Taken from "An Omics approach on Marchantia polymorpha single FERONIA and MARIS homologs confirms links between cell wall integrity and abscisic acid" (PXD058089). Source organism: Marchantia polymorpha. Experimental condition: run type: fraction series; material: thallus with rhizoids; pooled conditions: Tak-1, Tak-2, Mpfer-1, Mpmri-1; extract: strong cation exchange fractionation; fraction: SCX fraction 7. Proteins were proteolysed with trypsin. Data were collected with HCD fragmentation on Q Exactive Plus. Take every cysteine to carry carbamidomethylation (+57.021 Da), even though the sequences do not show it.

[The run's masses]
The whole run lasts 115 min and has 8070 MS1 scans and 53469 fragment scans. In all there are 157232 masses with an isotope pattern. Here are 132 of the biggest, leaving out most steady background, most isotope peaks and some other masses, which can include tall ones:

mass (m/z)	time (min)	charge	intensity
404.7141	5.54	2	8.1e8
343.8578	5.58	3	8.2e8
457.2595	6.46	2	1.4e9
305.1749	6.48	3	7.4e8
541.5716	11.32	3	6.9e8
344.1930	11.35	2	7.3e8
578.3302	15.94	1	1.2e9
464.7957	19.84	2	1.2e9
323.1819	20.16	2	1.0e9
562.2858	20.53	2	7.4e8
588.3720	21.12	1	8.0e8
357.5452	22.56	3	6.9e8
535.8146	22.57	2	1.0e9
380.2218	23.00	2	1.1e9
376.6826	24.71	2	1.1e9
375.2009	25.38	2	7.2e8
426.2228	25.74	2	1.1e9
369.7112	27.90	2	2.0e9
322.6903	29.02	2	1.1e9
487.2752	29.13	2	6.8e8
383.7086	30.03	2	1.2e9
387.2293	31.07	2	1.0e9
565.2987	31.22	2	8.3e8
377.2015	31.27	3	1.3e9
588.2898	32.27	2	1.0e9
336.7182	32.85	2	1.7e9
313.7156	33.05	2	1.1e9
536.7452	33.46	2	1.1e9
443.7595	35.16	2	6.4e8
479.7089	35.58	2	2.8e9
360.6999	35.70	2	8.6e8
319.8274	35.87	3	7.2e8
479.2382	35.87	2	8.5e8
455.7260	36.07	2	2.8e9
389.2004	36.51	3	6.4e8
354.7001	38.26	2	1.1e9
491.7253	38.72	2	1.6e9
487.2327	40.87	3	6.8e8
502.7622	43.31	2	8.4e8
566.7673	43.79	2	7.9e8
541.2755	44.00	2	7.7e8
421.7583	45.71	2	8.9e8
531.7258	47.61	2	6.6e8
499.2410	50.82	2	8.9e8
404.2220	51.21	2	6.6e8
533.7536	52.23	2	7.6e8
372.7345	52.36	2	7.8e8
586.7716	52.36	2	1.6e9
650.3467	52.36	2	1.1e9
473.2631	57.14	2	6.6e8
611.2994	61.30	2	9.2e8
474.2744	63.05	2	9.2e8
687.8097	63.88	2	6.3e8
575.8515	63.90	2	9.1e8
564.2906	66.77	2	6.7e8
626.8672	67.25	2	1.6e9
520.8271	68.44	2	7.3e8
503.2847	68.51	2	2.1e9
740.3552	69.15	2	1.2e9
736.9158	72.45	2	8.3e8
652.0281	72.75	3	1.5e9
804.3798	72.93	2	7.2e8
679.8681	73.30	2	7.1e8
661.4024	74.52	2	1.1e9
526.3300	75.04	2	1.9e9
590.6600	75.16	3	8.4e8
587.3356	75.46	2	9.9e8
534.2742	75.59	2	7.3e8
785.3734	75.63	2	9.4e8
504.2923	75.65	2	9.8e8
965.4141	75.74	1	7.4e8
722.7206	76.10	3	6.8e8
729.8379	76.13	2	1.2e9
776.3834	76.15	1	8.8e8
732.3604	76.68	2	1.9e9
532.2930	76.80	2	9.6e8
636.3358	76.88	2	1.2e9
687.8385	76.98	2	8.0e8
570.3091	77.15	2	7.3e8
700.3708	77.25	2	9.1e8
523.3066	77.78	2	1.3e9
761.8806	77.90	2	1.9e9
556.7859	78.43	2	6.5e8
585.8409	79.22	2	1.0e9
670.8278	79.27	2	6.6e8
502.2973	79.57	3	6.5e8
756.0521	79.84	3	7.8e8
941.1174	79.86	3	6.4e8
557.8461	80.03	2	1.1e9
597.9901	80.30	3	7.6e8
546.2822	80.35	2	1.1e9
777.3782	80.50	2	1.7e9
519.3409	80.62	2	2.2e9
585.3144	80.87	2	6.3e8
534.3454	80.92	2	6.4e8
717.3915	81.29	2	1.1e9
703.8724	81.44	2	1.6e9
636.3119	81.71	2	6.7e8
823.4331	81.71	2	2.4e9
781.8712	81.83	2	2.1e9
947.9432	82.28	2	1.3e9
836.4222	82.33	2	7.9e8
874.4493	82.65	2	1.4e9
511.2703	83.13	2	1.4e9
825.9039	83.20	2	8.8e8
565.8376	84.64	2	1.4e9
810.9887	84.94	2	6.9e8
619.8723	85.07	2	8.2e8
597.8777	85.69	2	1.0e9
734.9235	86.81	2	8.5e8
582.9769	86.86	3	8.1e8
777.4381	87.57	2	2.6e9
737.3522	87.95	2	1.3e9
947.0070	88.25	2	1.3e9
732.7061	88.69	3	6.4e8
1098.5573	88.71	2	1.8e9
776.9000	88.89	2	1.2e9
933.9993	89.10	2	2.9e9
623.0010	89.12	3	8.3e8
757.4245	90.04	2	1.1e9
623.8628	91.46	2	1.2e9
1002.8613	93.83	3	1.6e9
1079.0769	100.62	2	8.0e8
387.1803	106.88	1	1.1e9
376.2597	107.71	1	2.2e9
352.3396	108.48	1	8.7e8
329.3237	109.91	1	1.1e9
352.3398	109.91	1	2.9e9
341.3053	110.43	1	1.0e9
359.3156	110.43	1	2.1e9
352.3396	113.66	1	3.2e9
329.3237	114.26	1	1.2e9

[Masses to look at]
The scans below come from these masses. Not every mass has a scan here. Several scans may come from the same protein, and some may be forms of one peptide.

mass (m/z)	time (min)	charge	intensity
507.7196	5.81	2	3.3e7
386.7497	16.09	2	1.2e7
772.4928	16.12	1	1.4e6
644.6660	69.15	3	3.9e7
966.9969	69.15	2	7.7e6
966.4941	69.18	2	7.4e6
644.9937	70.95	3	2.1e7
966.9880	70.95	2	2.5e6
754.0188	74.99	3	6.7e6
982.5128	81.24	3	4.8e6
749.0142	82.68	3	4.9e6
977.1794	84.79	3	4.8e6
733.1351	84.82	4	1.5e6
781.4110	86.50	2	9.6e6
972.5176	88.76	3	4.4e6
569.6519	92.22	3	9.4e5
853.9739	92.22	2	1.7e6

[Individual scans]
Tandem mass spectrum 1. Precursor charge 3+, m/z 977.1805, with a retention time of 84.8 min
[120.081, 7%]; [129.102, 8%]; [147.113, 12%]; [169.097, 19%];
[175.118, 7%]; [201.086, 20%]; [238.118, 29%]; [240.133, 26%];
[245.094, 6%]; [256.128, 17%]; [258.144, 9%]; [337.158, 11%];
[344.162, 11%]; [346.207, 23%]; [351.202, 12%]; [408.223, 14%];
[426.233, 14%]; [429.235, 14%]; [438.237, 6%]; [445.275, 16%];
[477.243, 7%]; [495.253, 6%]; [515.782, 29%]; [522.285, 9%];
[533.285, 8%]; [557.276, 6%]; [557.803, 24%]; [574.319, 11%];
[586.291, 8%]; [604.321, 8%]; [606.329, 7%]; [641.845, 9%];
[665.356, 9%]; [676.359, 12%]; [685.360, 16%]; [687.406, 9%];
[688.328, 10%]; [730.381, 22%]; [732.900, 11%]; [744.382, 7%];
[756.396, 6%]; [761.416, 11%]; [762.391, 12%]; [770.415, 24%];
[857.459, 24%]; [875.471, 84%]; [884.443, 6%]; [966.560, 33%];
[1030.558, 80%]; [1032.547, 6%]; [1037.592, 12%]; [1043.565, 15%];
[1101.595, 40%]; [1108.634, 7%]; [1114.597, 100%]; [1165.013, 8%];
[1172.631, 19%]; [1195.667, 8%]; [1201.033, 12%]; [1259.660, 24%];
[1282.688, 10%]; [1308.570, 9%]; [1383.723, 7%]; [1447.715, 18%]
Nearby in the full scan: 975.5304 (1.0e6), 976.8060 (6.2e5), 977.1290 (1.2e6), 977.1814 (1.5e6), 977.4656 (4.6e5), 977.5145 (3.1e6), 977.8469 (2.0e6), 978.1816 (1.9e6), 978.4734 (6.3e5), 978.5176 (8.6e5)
Peak annotations: 147.113 [y1], 346.207 [y3], 445.275 [y4], 574.319 [y5], 687.406 [y6], 1030.558 [y9], 515.782 [y9^2+], 1101.595 [y10], 1172.631 [y11], 1259.660 [y12], 1447.715 [y14], 337.158 [b4], 533.285 [b6], 604.321 [b7], 762.391 [b9], 875.471 [b10], 438.237 [b10^2+], 1043.565 [b12], 522.285 [b12^2+], 1114.597 [b13], 557.803 [b13^2+], 606.329 [b14^2+], 1282.688 [b15], 641.845 [b15^2+], 685.360 [b16^2+], 770.415 [b18^2+], 129.102 [y1-18], 258.144 [y2-17], 966.560 [y9-64], 1037.592 [y10-64], 1108.634 [y11-64], 1195.667 [y12-64], 1383.723 [y14-64], 744.382 [b9-18], 857.459 [b10-18], 429.235 [b10-18^2+], 676.359 [b16-18^2+], 732.900 [b17-18^2+], 761.416 [b18-18^2+], 169.097 [int AP], 238.118 [int PAS-18], 240.133 [int PAA], 245.094 [int PM(ox)], 256.128 [int PAS], 344.162 [int PM(ox)V], 408.223 [int PAAPA], 426.233 [int PVAGT], 495.253 [int PAAPAS], 557.276 [int PASLGM], 586.291 [int PM(ox)VLE]
Candidates, best first:
* HAGAPVAGTIPAAPASLGMSAAPM(ox)VLEVAQK: 0.99

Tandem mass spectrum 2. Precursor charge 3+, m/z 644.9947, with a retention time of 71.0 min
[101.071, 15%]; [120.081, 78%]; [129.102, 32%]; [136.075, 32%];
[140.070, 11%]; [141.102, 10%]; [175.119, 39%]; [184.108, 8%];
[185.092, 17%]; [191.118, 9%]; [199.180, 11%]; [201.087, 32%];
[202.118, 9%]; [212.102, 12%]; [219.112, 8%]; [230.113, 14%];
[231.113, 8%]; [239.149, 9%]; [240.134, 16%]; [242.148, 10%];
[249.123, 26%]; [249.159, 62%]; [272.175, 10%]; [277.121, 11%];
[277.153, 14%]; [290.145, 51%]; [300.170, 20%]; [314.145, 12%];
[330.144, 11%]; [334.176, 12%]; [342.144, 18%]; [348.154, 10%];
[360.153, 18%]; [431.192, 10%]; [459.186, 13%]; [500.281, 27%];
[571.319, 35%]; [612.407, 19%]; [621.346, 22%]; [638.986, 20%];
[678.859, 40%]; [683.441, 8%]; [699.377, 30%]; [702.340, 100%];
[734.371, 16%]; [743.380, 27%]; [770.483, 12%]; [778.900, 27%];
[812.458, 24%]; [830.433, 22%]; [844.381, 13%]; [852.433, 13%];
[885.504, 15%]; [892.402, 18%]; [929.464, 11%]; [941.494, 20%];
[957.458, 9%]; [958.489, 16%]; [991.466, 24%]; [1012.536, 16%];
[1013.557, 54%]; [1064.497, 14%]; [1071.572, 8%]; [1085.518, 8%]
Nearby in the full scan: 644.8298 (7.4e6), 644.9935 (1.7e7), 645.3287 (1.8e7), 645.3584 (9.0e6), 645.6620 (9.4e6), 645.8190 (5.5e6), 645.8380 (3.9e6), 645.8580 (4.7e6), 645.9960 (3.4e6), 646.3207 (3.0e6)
Peak annotations: 175.119 [y1], 290.145 [y2], 702.340 [y6], 830.433 [y7], 958.489 [y8], 1071.572 [y9], 621.346 [y11^2+], 678.859 [y12^2+], 743.380 [y13^2+], 778.900 [y14^2+], 852.433 [y15^2+], 230.113 [b2], 734.371 [y13-18^2+], 212.102 [b2-18], 360.153 [b3-17], 431.192 [b4-17], 844.381 [b8-18], 957.458 [b9-18], 1085.518 [b10-18], 101.071 [a1], 202.118 [a2], 638.986 [precursor-18^3+], 185.092 [int PS], 191.118 [int FA-28], 201.087 [int AE], 219.112 [int FA], 231.113 [int TF-18], 242.148 [int LQ], 249.123 [int TF], 330.144 [int FAE-18], 348.154 [int FAE], 120.081 [immonium F]
Candidates, best first:
* QTFAEN(deam)GLLQKPSLDDR: 0.99

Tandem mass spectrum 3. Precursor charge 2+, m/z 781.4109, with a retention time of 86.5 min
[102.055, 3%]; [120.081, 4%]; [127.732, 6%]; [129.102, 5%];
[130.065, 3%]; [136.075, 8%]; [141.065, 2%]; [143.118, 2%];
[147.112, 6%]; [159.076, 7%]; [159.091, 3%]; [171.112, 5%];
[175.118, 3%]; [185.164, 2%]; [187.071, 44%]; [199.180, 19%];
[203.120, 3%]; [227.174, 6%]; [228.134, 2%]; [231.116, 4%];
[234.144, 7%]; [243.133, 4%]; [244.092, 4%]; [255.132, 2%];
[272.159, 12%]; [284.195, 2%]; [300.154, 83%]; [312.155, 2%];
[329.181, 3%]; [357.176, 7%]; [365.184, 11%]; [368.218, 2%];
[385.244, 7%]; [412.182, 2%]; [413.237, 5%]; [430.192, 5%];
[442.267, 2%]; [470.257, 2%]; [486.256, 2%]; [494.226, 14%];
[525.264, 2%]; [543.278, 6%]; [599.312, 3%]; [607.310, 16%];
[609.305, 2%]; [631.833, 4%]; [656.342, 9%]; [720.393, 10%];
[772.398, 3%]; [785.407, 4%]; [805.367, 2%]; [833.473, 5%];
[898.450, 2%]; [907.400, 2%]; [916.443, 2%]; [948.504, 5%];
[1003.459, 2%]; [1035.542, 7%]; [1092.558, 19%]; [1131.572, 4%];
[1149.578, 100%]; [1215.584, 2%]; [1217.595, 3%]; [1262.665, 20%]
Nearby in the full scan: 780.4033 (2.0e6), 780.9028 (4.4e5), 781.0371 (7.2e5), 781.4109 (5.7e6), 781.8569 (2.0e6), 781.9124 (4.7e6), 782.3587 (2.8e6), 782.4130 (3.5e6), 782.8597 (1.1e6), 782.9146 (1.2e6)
Peak annotations: 147.112 [y1], 234.144 [y2], 365.184 [y3], 494.226 [y4], 607.310 [y5], 720.393 [y6], 833.473 [y7], 948.504 [y8], 1035.542 [y9], 1092.558 [y10], 1149.578 [y11], 1262.665 [y12], 631.833 [y12^2+], 187.071 [b2], 300.154 [b3], 413.237 [b4], 470.257 [b5], 129.102 [y1-18], 1131.572 [y11-18], 159.076 [a2], 272.159 [a3], 385.244 [a4], 442.267 [a5], 772.398 [precursor-18^2+], 143.118 [int IG-28], 171.112 [int IG], 199.180 [int LI-28], 227.174 [int LI], 228.134 [int IGG], 243.133 [int EL], 284.195 [int LIG], 102.055 [immonium E]
Candidates, best first:
* GELIGGSDIILEMSK: 0.99

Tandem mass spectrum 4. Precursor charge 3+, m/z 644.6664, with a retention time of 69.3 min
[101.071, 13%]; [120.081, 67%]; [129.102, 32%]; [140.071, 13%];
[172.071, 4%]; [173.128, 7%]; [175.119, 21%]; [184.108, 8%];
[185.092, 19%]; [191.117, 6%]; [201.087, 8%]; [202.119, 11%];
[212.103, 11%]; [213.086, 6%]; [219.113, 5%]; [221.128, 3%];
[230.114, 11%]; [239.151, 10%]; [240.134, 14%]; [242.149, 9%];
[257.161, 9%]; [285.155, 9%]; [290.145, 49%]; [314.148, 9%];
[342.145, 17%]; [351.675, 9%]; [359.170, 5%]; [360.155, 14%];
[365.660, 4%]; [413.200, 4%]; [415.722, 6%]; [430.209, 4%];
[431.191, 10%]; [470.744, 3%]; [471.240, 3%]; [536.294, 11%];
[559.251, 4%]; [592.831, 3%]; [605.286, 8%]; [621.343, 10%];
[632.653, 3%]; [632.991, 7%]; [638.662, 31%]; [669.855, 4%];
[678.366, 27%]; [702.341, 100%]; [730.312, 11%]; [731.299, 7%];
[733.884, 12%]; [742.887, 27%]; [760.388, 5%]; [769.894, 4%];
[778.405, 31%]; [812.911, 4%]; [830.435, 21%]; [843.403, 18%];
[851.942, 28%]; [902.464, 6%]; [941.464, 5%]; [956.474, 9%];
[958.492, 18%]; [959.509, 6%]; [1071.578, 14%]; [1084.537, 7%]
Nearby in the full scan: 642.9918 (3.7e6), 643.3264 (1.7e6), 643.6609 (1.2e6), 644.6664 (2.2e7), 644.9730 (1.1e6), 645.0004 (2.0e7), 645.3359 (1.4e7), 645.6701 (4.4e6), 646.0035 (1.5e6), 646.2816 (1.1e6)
Against scan 2, the neutral mass is about 0.98 Da lighter. The peaks in common include scan 2's b2, y1, y2, y6, y7, y8, y9 and y11^2+. Moved by the same mass, divided by the ion's charge: scan 2's y12^2+ to 678.366, y13^2+ to 742.887, y14^2+ to 778.405, y15^2+ to 851.942.
Peak annotations: 175.119 [y1], 290.145 [y2], 605.286 [y5], 702.341 [y6], 351.675 [y6^2+], 830.435 [y7], 415.722 [y7^2+], 958.492 [y8], 1071.578 [y9], 536.294 [y9^2+], 592.831 [y10^2+], 621.343 [y11^2+], 678.366 [y12^2+], 742.887 [y13^2+], 778.405 [y14^2+], 851.942 [y15^2+], 902.464 [y16^2+], 230.114 [b2], 941.464 [y8-17], 470.744 [y8-18^2+], 471.240 [y8-17^2+], 669.855 [y12-17^2+], 733.884 [y13-18^2+], 769.894 [y14-17^2+], 212.103 [b2-18], 213.086 [b2-17], 359.170 [b3-18], 360.155 [b3-17], 430.209 [b4-18], 431.191 [b4-17], 559.251 [b5-18], 730.312 [b7-18], 731.299 [b7-17], 843.403 [b8-18], 956.474 [b9-18], 1084.537 [b10-18], 812.911 [b15-18^2+], 101.071 [a1], 202.119 [a2], 638.662 [precursor-18^3+], 172.071 [int NG], 185.092 [int PS], 191.117 [int FA-28], 201.087 [int AE], 219.113 [int FA], 242.149 [int LQ], 257.161 [int QK], 285.155 [int NGL], 413.200 [int PSLD], 120.081 [immonium F]
Candidates, best first:
* QTFAENGLLQKPSLDDR: 0.99

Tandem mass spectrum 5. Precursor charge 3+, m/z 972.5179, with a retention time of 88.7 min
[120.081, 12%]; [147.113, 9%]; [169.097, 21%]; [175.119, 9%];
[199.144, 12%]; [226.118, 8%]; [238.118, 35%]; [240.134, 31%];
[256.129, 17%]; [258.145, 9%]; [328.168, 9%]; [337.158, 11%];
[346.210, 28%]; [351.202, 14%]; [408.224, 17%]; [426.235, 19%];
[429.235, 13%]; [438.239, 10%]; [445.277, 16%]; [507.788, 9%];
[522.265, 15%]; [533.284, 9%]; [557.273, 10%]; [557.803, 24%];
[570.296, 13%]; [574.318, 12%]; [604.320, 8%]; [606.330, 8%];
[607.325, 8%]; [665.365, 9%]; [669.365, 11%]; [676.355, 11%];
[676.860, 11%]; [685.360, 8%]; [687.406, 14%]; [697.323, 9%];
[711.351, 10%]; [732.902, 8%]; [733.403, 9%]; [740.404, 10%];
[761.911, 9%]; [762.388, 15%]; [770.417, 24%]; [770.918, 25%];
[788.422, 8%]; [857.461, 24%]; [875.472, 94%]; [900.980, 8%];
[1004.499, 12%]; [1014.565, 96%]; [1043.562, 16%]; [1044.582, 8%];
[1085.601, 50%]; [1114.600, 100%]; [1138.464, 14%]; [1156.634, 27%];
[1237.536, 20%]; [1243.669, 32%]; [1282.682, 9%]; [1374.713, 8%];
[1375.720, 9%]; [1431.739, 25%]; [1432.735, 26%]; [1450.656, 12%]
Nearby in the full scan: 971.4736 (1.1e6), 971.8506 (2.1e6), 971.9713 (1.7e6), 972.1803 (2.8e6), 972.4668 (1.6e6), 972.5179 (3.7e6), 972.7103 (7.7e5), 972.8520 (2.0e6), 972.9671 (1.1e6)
Peak annotations: 147.113 [y1], 346.210 [y3], 445.277 [y4], 574.318 [y5], 687.406 [y6], 1014.565 [y9], 507.788 [y9^2+], 1085.601 [y10], 1156.634 [y11], 1243.669 [y12], 1374.713 [y13], 1431.739 [y14], 337.158 [b4], 533.284 [b6], 604.320 [b7], 762.388 [b9], 875.472 [b10], 438.239 [b10^2+], 1043.562 [b12], 1114.600 [b13], 557.803 [b13^2+], 606.330 [b14^2+], 1282.682 [b15], 685.360 [b16^2+], 770.417 [b18^2+], 258.145 [y2-17], 857.461 [b10-18], 429.235 [b10-18^2+], 676.355 [b16-18^2+], 732.902 [b17-18^2+], 169.097 [int AP], 226.118 [int GAP], 238.118 [int PAS-18], 240.134 [int PAA], 256.129 [int PAS], 328.168 [int PMV], 408.224 [int PAAPA], 426.235 [int PVAGT], 557.273 [int PASLGM], 570.296 [int PMVLE], 669.365 [int PMVLEV], 676.860 [b16-18^2+ iso1], 733.403 [b17-18^2+ iso1], 770.918 [b18^2+ iso1], 1375.720 [y13 iso1], 1432.735 [y14 iso1]
Candidates, best first:
* HAGAPVAGTIPAAPASLGMSAAPMVLEVAQK picked at isotope +2: 0.99

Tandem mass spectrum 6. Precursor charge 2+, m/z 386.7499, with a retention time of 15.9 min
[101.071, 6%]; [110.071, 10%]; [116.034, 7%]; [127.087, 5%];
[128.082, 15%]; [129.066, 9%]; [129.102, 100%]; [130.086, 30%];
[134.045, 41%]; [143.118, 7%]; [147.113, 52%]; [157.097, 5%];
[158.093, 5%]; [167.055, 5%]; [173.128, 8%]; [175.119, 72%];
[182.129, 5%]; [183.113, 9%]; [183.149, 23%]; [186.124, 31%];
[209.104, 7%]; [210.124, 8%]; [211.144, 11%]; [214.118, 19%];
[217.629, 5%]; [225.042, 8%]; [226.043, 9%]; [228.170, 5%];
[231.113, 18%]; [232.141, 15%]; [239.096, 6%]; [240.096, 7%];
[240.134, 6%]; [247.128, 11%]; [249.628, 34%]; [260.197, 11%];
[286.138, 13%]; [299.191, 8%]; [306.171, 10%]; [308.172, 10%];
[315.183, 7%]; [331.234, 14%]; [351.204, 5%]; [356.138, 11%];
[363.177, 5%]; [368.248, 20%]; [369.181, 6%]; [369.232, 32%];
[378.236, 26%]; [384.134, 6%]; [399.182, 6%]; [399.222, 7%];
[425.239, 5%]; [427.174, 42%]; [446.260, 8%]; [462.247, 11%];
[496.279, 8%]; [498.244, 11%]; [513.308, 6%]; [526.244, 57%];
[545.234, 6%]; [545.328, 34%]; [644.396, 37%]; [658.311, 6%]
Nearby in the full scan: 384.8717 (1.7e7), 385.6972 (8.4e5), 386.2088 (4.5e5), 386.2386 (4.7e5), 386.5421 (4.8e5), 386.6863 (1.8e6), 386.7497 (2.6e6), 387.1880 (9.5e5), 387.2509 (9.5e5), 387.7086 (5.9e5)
Peak annotations: 147.113 [y1], 260.197 [y2], 331.234 [y3], 446.260 [y4], 545.328 [y5], 644.396 [y6], 228.170 [b2], 513.308 [b5], 129.102 [y1-18], 130.086 [y1-17], 211.144 [b2-17], 425.239 [b4-17], 496.279 [b5-17], 378.236 [precursor-17^2+], 286.138 [int VDA], 399.222 [int VDAL]
Candidates, best first:
* KVVDALK: 0.99

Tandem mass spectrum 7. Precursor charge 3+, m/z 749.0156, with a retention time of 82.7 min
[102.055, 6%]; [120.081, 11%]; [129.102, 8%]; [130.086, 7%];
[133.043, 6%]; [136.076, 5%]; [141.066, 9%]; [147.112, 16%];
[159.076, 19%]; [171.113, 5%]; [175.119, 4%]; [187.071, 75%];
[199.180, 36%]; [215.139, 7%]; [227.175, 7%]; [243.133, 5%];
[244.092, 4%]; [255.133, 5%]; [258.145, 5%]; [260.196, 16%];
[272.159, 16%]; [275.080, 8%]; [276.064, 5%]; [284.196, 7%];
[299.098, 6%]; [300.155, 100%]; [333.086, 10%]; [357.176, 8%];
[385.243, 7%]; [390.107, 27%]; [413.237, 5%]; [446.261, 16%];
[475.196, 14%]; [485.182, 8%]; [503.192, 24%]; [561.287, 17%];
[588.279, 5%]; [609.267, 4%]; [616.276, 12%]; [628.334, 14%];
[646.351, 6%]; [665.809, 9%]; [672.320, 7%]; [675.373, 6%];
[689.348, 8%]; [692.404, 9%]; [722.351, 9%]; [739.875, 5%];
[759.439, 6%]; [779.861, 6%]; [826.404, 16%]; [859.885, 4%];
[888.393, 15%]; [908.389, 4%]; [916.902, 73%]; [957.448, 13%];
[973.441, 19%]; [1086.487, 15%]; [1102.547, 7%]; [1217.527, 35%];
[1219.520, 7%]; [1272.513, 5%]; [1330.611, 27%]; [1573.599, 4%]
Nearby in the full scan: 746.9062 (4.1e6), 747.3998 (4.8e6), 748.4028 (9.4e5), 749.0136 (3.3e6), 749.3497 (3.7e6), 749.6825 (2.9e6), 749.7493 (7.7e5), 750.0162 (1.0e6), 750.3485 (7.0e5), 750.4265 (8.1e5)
Peak annotations: 147.112 [y1], 260.196 [y2], 446.261 [y4], 561.287 [y5], 689.348 [y6], 826.404 [y7], 957.448 [y8], 1086.487 [y9], 1217.527 [y10], 609.267 [y10^2+], 1330.611 [y11], 665.809 [y11^2+], 722.351 [y12^2+], 779.861 [y13^2+], 859.885 [y14^2+], 888.393 [y15^2+], 916.902 [y16^2+], 973.441 [y17^2+], 187.071 [b2], 300.155 [b3], 413.237 [b4], 129.102 [y1-18], 130.086 [y1-17], 672.320 [y6-17], 908.389 [y16-17^2+], 159.076 [a2], 272.159 [a3], 385.243 [a4], 171.113 [int IG], 199.180 [int LI-28], 215.139 [int EL-28], 227.175 [int LI], 243.133 [int EL], 244.092 [int QN(deam)], 275.080 [int GGC], 276.064 [int CD], 284.196 [int LIG], 333.086 [int GCD], 390.107 [int GGCD], 102.055 [immonium E], 133.043 [immonium C(cam)]
Candidates, best first:
* GELIGGCDIIMEMHQN(deam)GELK: 0.99

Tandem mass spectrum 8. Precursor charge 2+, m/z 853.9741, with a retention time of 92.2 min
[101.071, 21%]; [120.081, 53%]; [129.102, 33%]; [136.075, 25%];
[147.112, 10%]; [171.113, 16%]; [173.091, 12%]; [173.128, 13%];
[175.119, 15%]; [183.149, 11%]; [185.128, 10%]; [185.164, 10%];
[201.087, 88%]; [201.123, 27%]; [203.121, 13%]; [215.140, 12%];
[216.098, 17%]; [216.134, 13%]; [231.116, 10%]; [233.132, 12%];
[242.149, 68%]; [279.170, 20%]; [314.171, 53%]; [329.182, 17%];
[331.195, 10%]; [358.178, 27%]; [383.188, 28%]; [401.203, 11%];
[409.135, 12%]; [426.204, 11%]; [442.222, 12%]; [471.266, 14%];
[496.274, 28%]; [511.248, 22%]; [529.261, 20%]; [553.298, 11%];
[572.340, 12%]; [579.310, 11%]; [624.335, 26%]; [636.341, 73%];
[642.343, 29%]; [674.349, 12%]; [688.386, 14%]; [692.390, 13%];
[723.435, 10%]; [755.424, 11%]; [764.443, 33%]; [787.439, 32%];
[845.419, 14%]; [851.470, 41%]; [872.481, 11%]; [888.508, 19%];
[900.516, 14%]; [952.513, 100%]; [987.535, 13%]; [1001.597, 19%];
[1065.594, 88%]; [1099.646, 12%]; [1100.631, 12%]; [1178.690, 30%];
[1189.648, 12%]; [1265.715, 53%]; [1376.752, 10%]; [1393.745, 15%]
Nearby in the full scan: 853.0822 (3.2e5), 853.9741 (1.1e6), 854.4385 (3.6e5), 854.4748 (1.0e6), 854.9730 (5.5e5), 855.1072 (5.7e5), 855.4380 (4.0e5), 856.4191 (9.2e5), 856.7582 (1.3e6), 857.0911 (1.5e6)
Peak annotations: 279.170 [y2], 426.204 [y3], 636.341 [y5], 764.443 [y6], 851.470 [y7], 952.513 [y8], 1065.594 [y9], 1178.690 [y10], 1265.715 [y11], 201.087 [b2], 314.171 [b3], 529.261 [b5], 642.343 [b6], 755.424 [b7], 572.340 [y5-64], 1001.597 [y9-64], 1376.752 [y12-17], 688.386 [y12-18^2+], 511.248 [b5-18], 624.335 [b6-18], 173.091 [a2], 173.128 [int SL-28], 201.123 [int SL], 215.140 [int IT], 216.098 [int QS], 216.134 [int SK], 242.149 [int IQ], 329.182 [int IQS], 358.178 [int PIM(ox)], 471.266 [int PIM(ox)L], 101.071 [immonium Q], 120.081 [immonium F]
Candidates, best first:
* AEIQSLITSKPIM(ox)LF: 0.99

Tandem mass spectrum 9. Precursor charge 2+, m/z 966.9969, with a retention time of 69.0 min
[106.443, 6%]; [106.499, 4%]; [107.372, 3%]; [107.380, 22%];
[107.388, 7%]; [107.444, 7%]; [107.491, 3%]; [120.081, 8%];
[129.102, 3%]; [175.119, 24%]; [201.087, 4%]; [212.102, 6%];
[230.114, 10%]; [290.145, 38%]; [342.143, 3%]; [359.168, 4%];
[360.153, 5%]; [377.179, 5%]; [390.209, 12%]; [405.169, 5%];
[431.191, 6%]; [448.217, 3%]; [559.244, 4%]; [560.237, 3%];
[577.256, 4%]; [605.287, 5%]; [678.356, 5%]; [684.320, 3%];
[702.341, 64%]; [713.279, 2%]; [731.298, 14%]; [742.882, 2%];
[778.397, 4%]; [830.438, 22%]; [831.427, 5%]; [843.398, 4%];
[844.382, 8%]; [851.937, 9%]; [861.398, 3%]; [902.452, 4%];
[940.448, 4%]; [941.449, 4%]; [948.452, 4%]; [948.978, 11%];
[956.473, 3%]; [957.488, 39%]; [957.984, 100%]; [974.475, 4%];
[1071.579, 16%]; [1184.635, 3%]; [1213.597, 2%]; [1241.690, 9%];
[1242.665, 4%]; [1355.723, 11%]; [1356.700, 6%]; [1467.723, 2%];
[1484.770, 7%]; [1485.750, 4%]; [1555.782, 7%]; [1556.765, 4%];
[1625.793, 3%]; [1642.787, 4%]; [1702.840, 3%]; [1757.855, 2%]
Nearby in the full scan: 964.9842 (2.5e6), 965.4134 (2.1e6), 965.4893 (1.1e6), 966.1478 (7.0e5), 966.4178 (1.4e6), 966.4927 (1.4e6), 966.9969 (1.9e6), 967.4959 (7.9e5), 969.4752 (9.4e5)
Peak annotations: 175.119 [y1], 290.145 [y2], 405.169 [y3], 605.287 [y5], 702.341 [y6], 830.438 [y7], 1071.579 [y9], 1184.635 [y10], 1241.690 [y11], 1355.723 [y12], 678.356 [y12^2+], 1484.770 [y13], 742.882 [y13^2+], 1555.782 [y14], 778.397 [y14^2+], 1702.840 [y15], 851.937 [y15^2+], 902.452 [y16^2+], 230.114 [b2], 377.179 [b3], 448.217 [b4], 577.256 [b5], 861.398 [b8], 974.475 [b9], 1757.855 [b16], 684.320 [y6-18], 941.449 [y8-17], 1467.723 [y13-17], 212.102 [b2-18], 359.168 [b3-18], 360.153 [b3-17], 431.191 [b4-17], 559.244 [b5-18], 560.237 [b5-17], 731.298 [b7-17], 843.398 [b8-18], 844.382 [b8-17], 956.473 [b9-18], 1213.597 [b11-17], 1625.793 [b15-17], 957.488 [precursor-18^2+], 957.984 [precursor-17^2+], 201.087 [int AE], 120.081 [immonium F]
Candidates, best first:
* QTFAENGLLQKPSLDDR picked at isotope +1: 0.99

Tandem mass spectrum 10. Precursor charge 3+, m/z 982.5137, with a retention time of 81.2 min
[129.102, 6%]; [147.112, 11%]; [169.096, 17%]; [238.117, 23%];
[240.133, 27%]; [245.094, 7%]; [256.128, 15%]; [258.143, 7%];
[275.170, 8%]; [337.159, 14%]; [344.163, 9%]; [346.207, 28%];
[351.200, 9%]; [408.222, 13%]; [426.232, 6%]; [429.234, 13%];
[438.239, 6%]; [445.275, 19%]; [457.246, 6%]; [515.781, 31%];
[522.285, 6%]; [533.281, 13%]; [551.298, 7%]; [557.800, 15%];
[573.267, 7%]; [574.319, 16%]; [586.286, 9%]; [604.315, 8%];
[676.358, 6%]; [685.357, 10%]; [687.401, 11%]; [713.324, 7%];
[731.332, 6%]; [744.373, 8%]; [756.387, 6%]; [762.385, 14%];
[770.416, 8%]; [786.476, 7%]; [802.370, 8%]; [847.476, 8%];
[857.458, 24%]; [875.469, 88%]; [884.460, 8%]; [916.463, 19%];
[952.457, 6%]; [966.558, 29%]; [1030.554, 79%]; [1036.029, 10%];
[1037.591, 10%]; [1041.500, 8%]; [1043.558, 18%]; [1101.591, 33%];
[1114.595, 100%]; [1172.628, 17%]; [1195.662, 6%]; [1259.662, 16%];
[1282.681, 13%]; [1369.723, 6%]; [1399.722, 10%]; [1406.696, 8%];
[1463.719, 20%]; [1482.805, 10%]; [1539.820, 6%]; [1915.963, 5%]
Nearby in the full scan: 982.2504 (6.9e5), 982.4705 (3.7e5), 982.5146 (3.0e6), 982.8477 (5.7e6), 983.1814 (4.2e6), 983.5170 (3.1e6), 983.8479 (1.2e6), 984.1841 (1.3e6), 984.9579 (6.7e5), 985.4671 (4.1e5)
Relative to scan 1, this peptide measures about 16.00 Da heavier. The peaks in common include that scan's y4, y5, y6, y9, y9^2+, y10, y11 and y12. Shifted by that mass: that scan's y14 to 1463.719.
Peak annotations: 147.112 [y1], 275.170 [y2], 346.207 [y3], 445.275 [y4], 574.319 [y5], 687.401 [y6], 1030.554 [y9], 515.781 [y9^2+], 1101.591 [y10], 551.298 [y10^2+], 1172.628 [y11], 1259.662 [y12], 1406.696 [y13], 1463.719 [y14], 916.463 [y18^2+], 1036.029 [y21^2+], 337.159 [b4], 533.281 [b6], 604.315 [b7], 762.385 [b9], 875.469 [b10], 438.239 [b10^2+], 1043.558 [b12], 522.285 [b12^2+], 1114.595 [b13], 557.800 [b13^2+], 1282.681 [b15], 1369.723 [b16], 685.357 [b16^2+], 1482.805 [b17], 1539.820 [b18], 770.416 [b18^2+], 1915.963 [b22], 129.102 [y1-18], 258.143 [y2-17], 966.558 [y9-64], 1037.591 [y10-64], 1195.662 [y12-64], 1399.722 [y14-64], 884.460 [y18-64^2+], 744.373 [b9-18], 857.458 [b10-18], 429.234 [b10-18^2+], 676.358 [b16-18^2+], 847.476 [a10], 169.096 [int AP], 238.117 [int PAS-18], 240.133 [int PAA], 245.094 [int PM(ox)], 256.128 [int PAS], 344.163 [int PM(ox)V], 408.222 [int PAAPA], 426.232 [int PVAGT], 457.246 [int PM(ox)VL], 573.267 [int PASLGM(ox)], 586.286 [int PM(ox)VLE]
Candidates, best first:
* HAGAPVAGTIPAAPASLGM(ox)SAAPM(ox)VLEVAQK: 0.99

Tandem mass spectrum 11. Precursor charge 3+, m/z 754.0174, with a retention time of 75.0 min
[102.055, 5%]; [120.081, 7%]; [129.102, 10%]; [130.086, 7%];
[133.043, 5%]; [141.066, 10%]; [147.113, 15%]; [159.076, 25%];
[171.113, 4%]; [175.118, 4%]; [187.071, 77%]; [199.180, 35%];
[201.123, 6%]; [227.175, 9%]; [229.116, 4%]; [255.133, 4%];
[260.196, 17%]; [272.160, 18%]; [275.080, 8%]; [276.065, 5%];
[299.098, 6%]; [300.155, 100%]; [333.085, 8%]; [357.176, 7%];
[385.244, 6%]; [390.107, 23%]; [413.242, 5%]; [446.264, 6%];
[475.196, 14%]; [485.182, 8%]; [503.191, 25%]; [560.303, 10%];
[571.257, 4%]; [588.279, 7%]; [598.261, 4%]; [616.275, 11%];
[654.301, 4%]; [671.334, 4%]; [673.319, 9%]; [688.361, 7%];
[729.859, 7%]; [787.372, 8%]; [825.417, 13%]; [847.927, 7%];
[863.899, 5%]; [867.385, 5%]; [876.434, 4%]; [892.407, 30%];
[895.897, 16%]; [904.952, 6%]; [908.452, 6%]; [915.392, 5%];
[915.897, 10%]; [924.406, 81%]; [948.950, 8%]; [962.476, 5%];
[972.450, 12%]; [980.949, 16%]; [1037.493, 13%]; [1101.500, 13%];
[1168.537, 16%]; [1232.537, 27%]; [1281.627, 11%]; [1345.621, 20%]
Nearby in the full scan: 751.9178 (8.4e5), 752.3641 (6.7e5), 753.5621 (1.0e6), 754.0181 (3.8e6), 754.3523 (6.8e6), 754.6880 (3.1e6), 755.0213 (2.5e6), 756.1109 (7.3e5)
Compared with scan 7, the neutral mass is about 15.01 Da heavier. Shared peaks include scan 7's b2, b3, b4, y1, y2 and y4. Moved by the same mass, divided by the ion's charge: scan 7's y8 to 972.450, y9 to 1101.500, y10 to 1232.537, y11 to 1345.621, y11^2+ to 673.319.
Peak annotations: 147.113 [y1], 260.196 [y2], 446.264 [y4], 560.303 [y5], 688.361 [y6], 825.417 [y7], 972.450 [y8], 1101.500 [y9], 1232.537 [y10], 1345.621 [y11], 673.319 [y11^2+], 729.859 [y12^2+], 787.372 [y13^2+], 867.385 [y14^2+], 895.897 [y15^2+], 924.406 [y16^2+], 980.949 [y17^2+], 654.301 [y17^3+], 1037.493 [y18^2+], 187.071 [b2], 300.155 [b3], 413.242 [b4], 129.102 [y1-18], 130.086 [y1-17], 671.334 [y6-17], 908.452 [y8-64], 1168.537 [y10-64], 1281.627 [y11-64], 863.899 [y15-64^2+], 892.407 [y16-64^2+], 915.897 [y16-17^2+], 948.950 [y17-64^2+], 159.076 [a2], 272.160 [a3], 385.244 [a4], 171.113 [int IG], 199.180 [int LI-28], 201.123 [int DI-28], 227.175 [int LI], 229.116 [int DI], 275.080 [int GGC], 276.065 [int CD], 333.085 [int GCD], 390.107 [int GGCD], 102.055 [immonium E], 133.043 [immonium C(cam)]
Candidates, best first:
* GELIGGCDIIMEM(ox)HQNGELK: 0.99

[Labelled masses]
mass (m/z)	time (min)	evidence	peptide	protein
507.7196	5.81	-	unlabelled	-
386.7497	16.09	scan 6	KVVDALK	Thioredoxin domain-containing protein (A0A176VHX6)
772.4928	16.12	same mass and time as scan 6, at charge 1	KVVDALK	Thioredoxin domain-containing protein (A0A176VHX6)
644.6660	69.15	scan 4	QTFAENGLLQKPSLDDR	Thioredoxin domain-containing protein (A0A176VHX6)
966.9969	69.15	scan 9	QTFAENGLLQKPSLDDR picked at isotope +1	Thioredoxin domain-containing protein (A0A176VHX6)
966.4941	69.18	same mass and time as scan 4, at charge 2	QTFAENGLLQKPSLDDR	Thioredoxin domain-containing protein (A0A176VHX6)
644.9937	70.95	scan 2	QTFAEN(deam)GLLQKPSLDDR	Thioredoxin domain-containing protein (A0A176VHX6)
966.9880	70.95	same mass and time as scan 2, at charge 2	QTFAEN(deam)GLLQKPSLDDR	Thioredoxin domain-containing protein (A0A176VHX6)
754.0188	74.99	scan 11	GELIGGCDIIMEM(ox)HQNGELK	Thioredoxin domain-containing protein (A0A176VHX6)
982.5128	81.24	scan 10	HAGAPVAGTIPAAPASLGM(ox)SAAPM(ox)VLEVAQK	Thioredoxin domain-containing protein (A0A176VHX6)
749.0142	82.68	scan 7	GELIGGCDIIMEMHQN(deam)GELK	Thioredoxin domain-containing protein (A0A176VHX6)
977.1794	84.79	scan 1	HAGAPVAGTIPAAPASLGMSAAPM(ox)VLEVAQK	Thioredoxin domain-containing protein (A0A176VHX6)
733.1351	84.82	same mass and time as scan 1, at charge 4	HAGAPVAGTIPAAPASLGMSAAPM(ox)VLEVAQK	Thioredoxin domain-containing protein (A0A176VHX6)
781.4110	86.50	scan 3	GELIGGSDIILEMSK	Thioredoxin domain-containing protein (A0A176VHX6)
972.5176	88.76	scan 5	HAGAPVAGTIPAAPASLGMSAAPMVLEVAQK picked at isotope +2	Thioredoxin domain-containing protein (A0A176VHX6)
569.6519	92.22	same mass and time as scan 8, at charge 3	AEIQSLITSKPIM(ox)LF	Thioredoxin domain-containing protein (A0A176VHX6)
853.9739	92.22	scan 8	AEIQSLITSKPIM(ox)LF	Thioredoxin domain-containing protein (A0A176VHX6)

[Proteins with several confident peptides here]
- Scans 1, 2, 3, 4, 5, 6, 7, 8, 9, 10 and 11: 6 peptides of Thioredoxin domain-containing protein (AXG93_17s1020, A0A176VHX6). These scans cover residues 107-137, 162-176, 191-197, 234-248 and 367-403 of its 498 residues.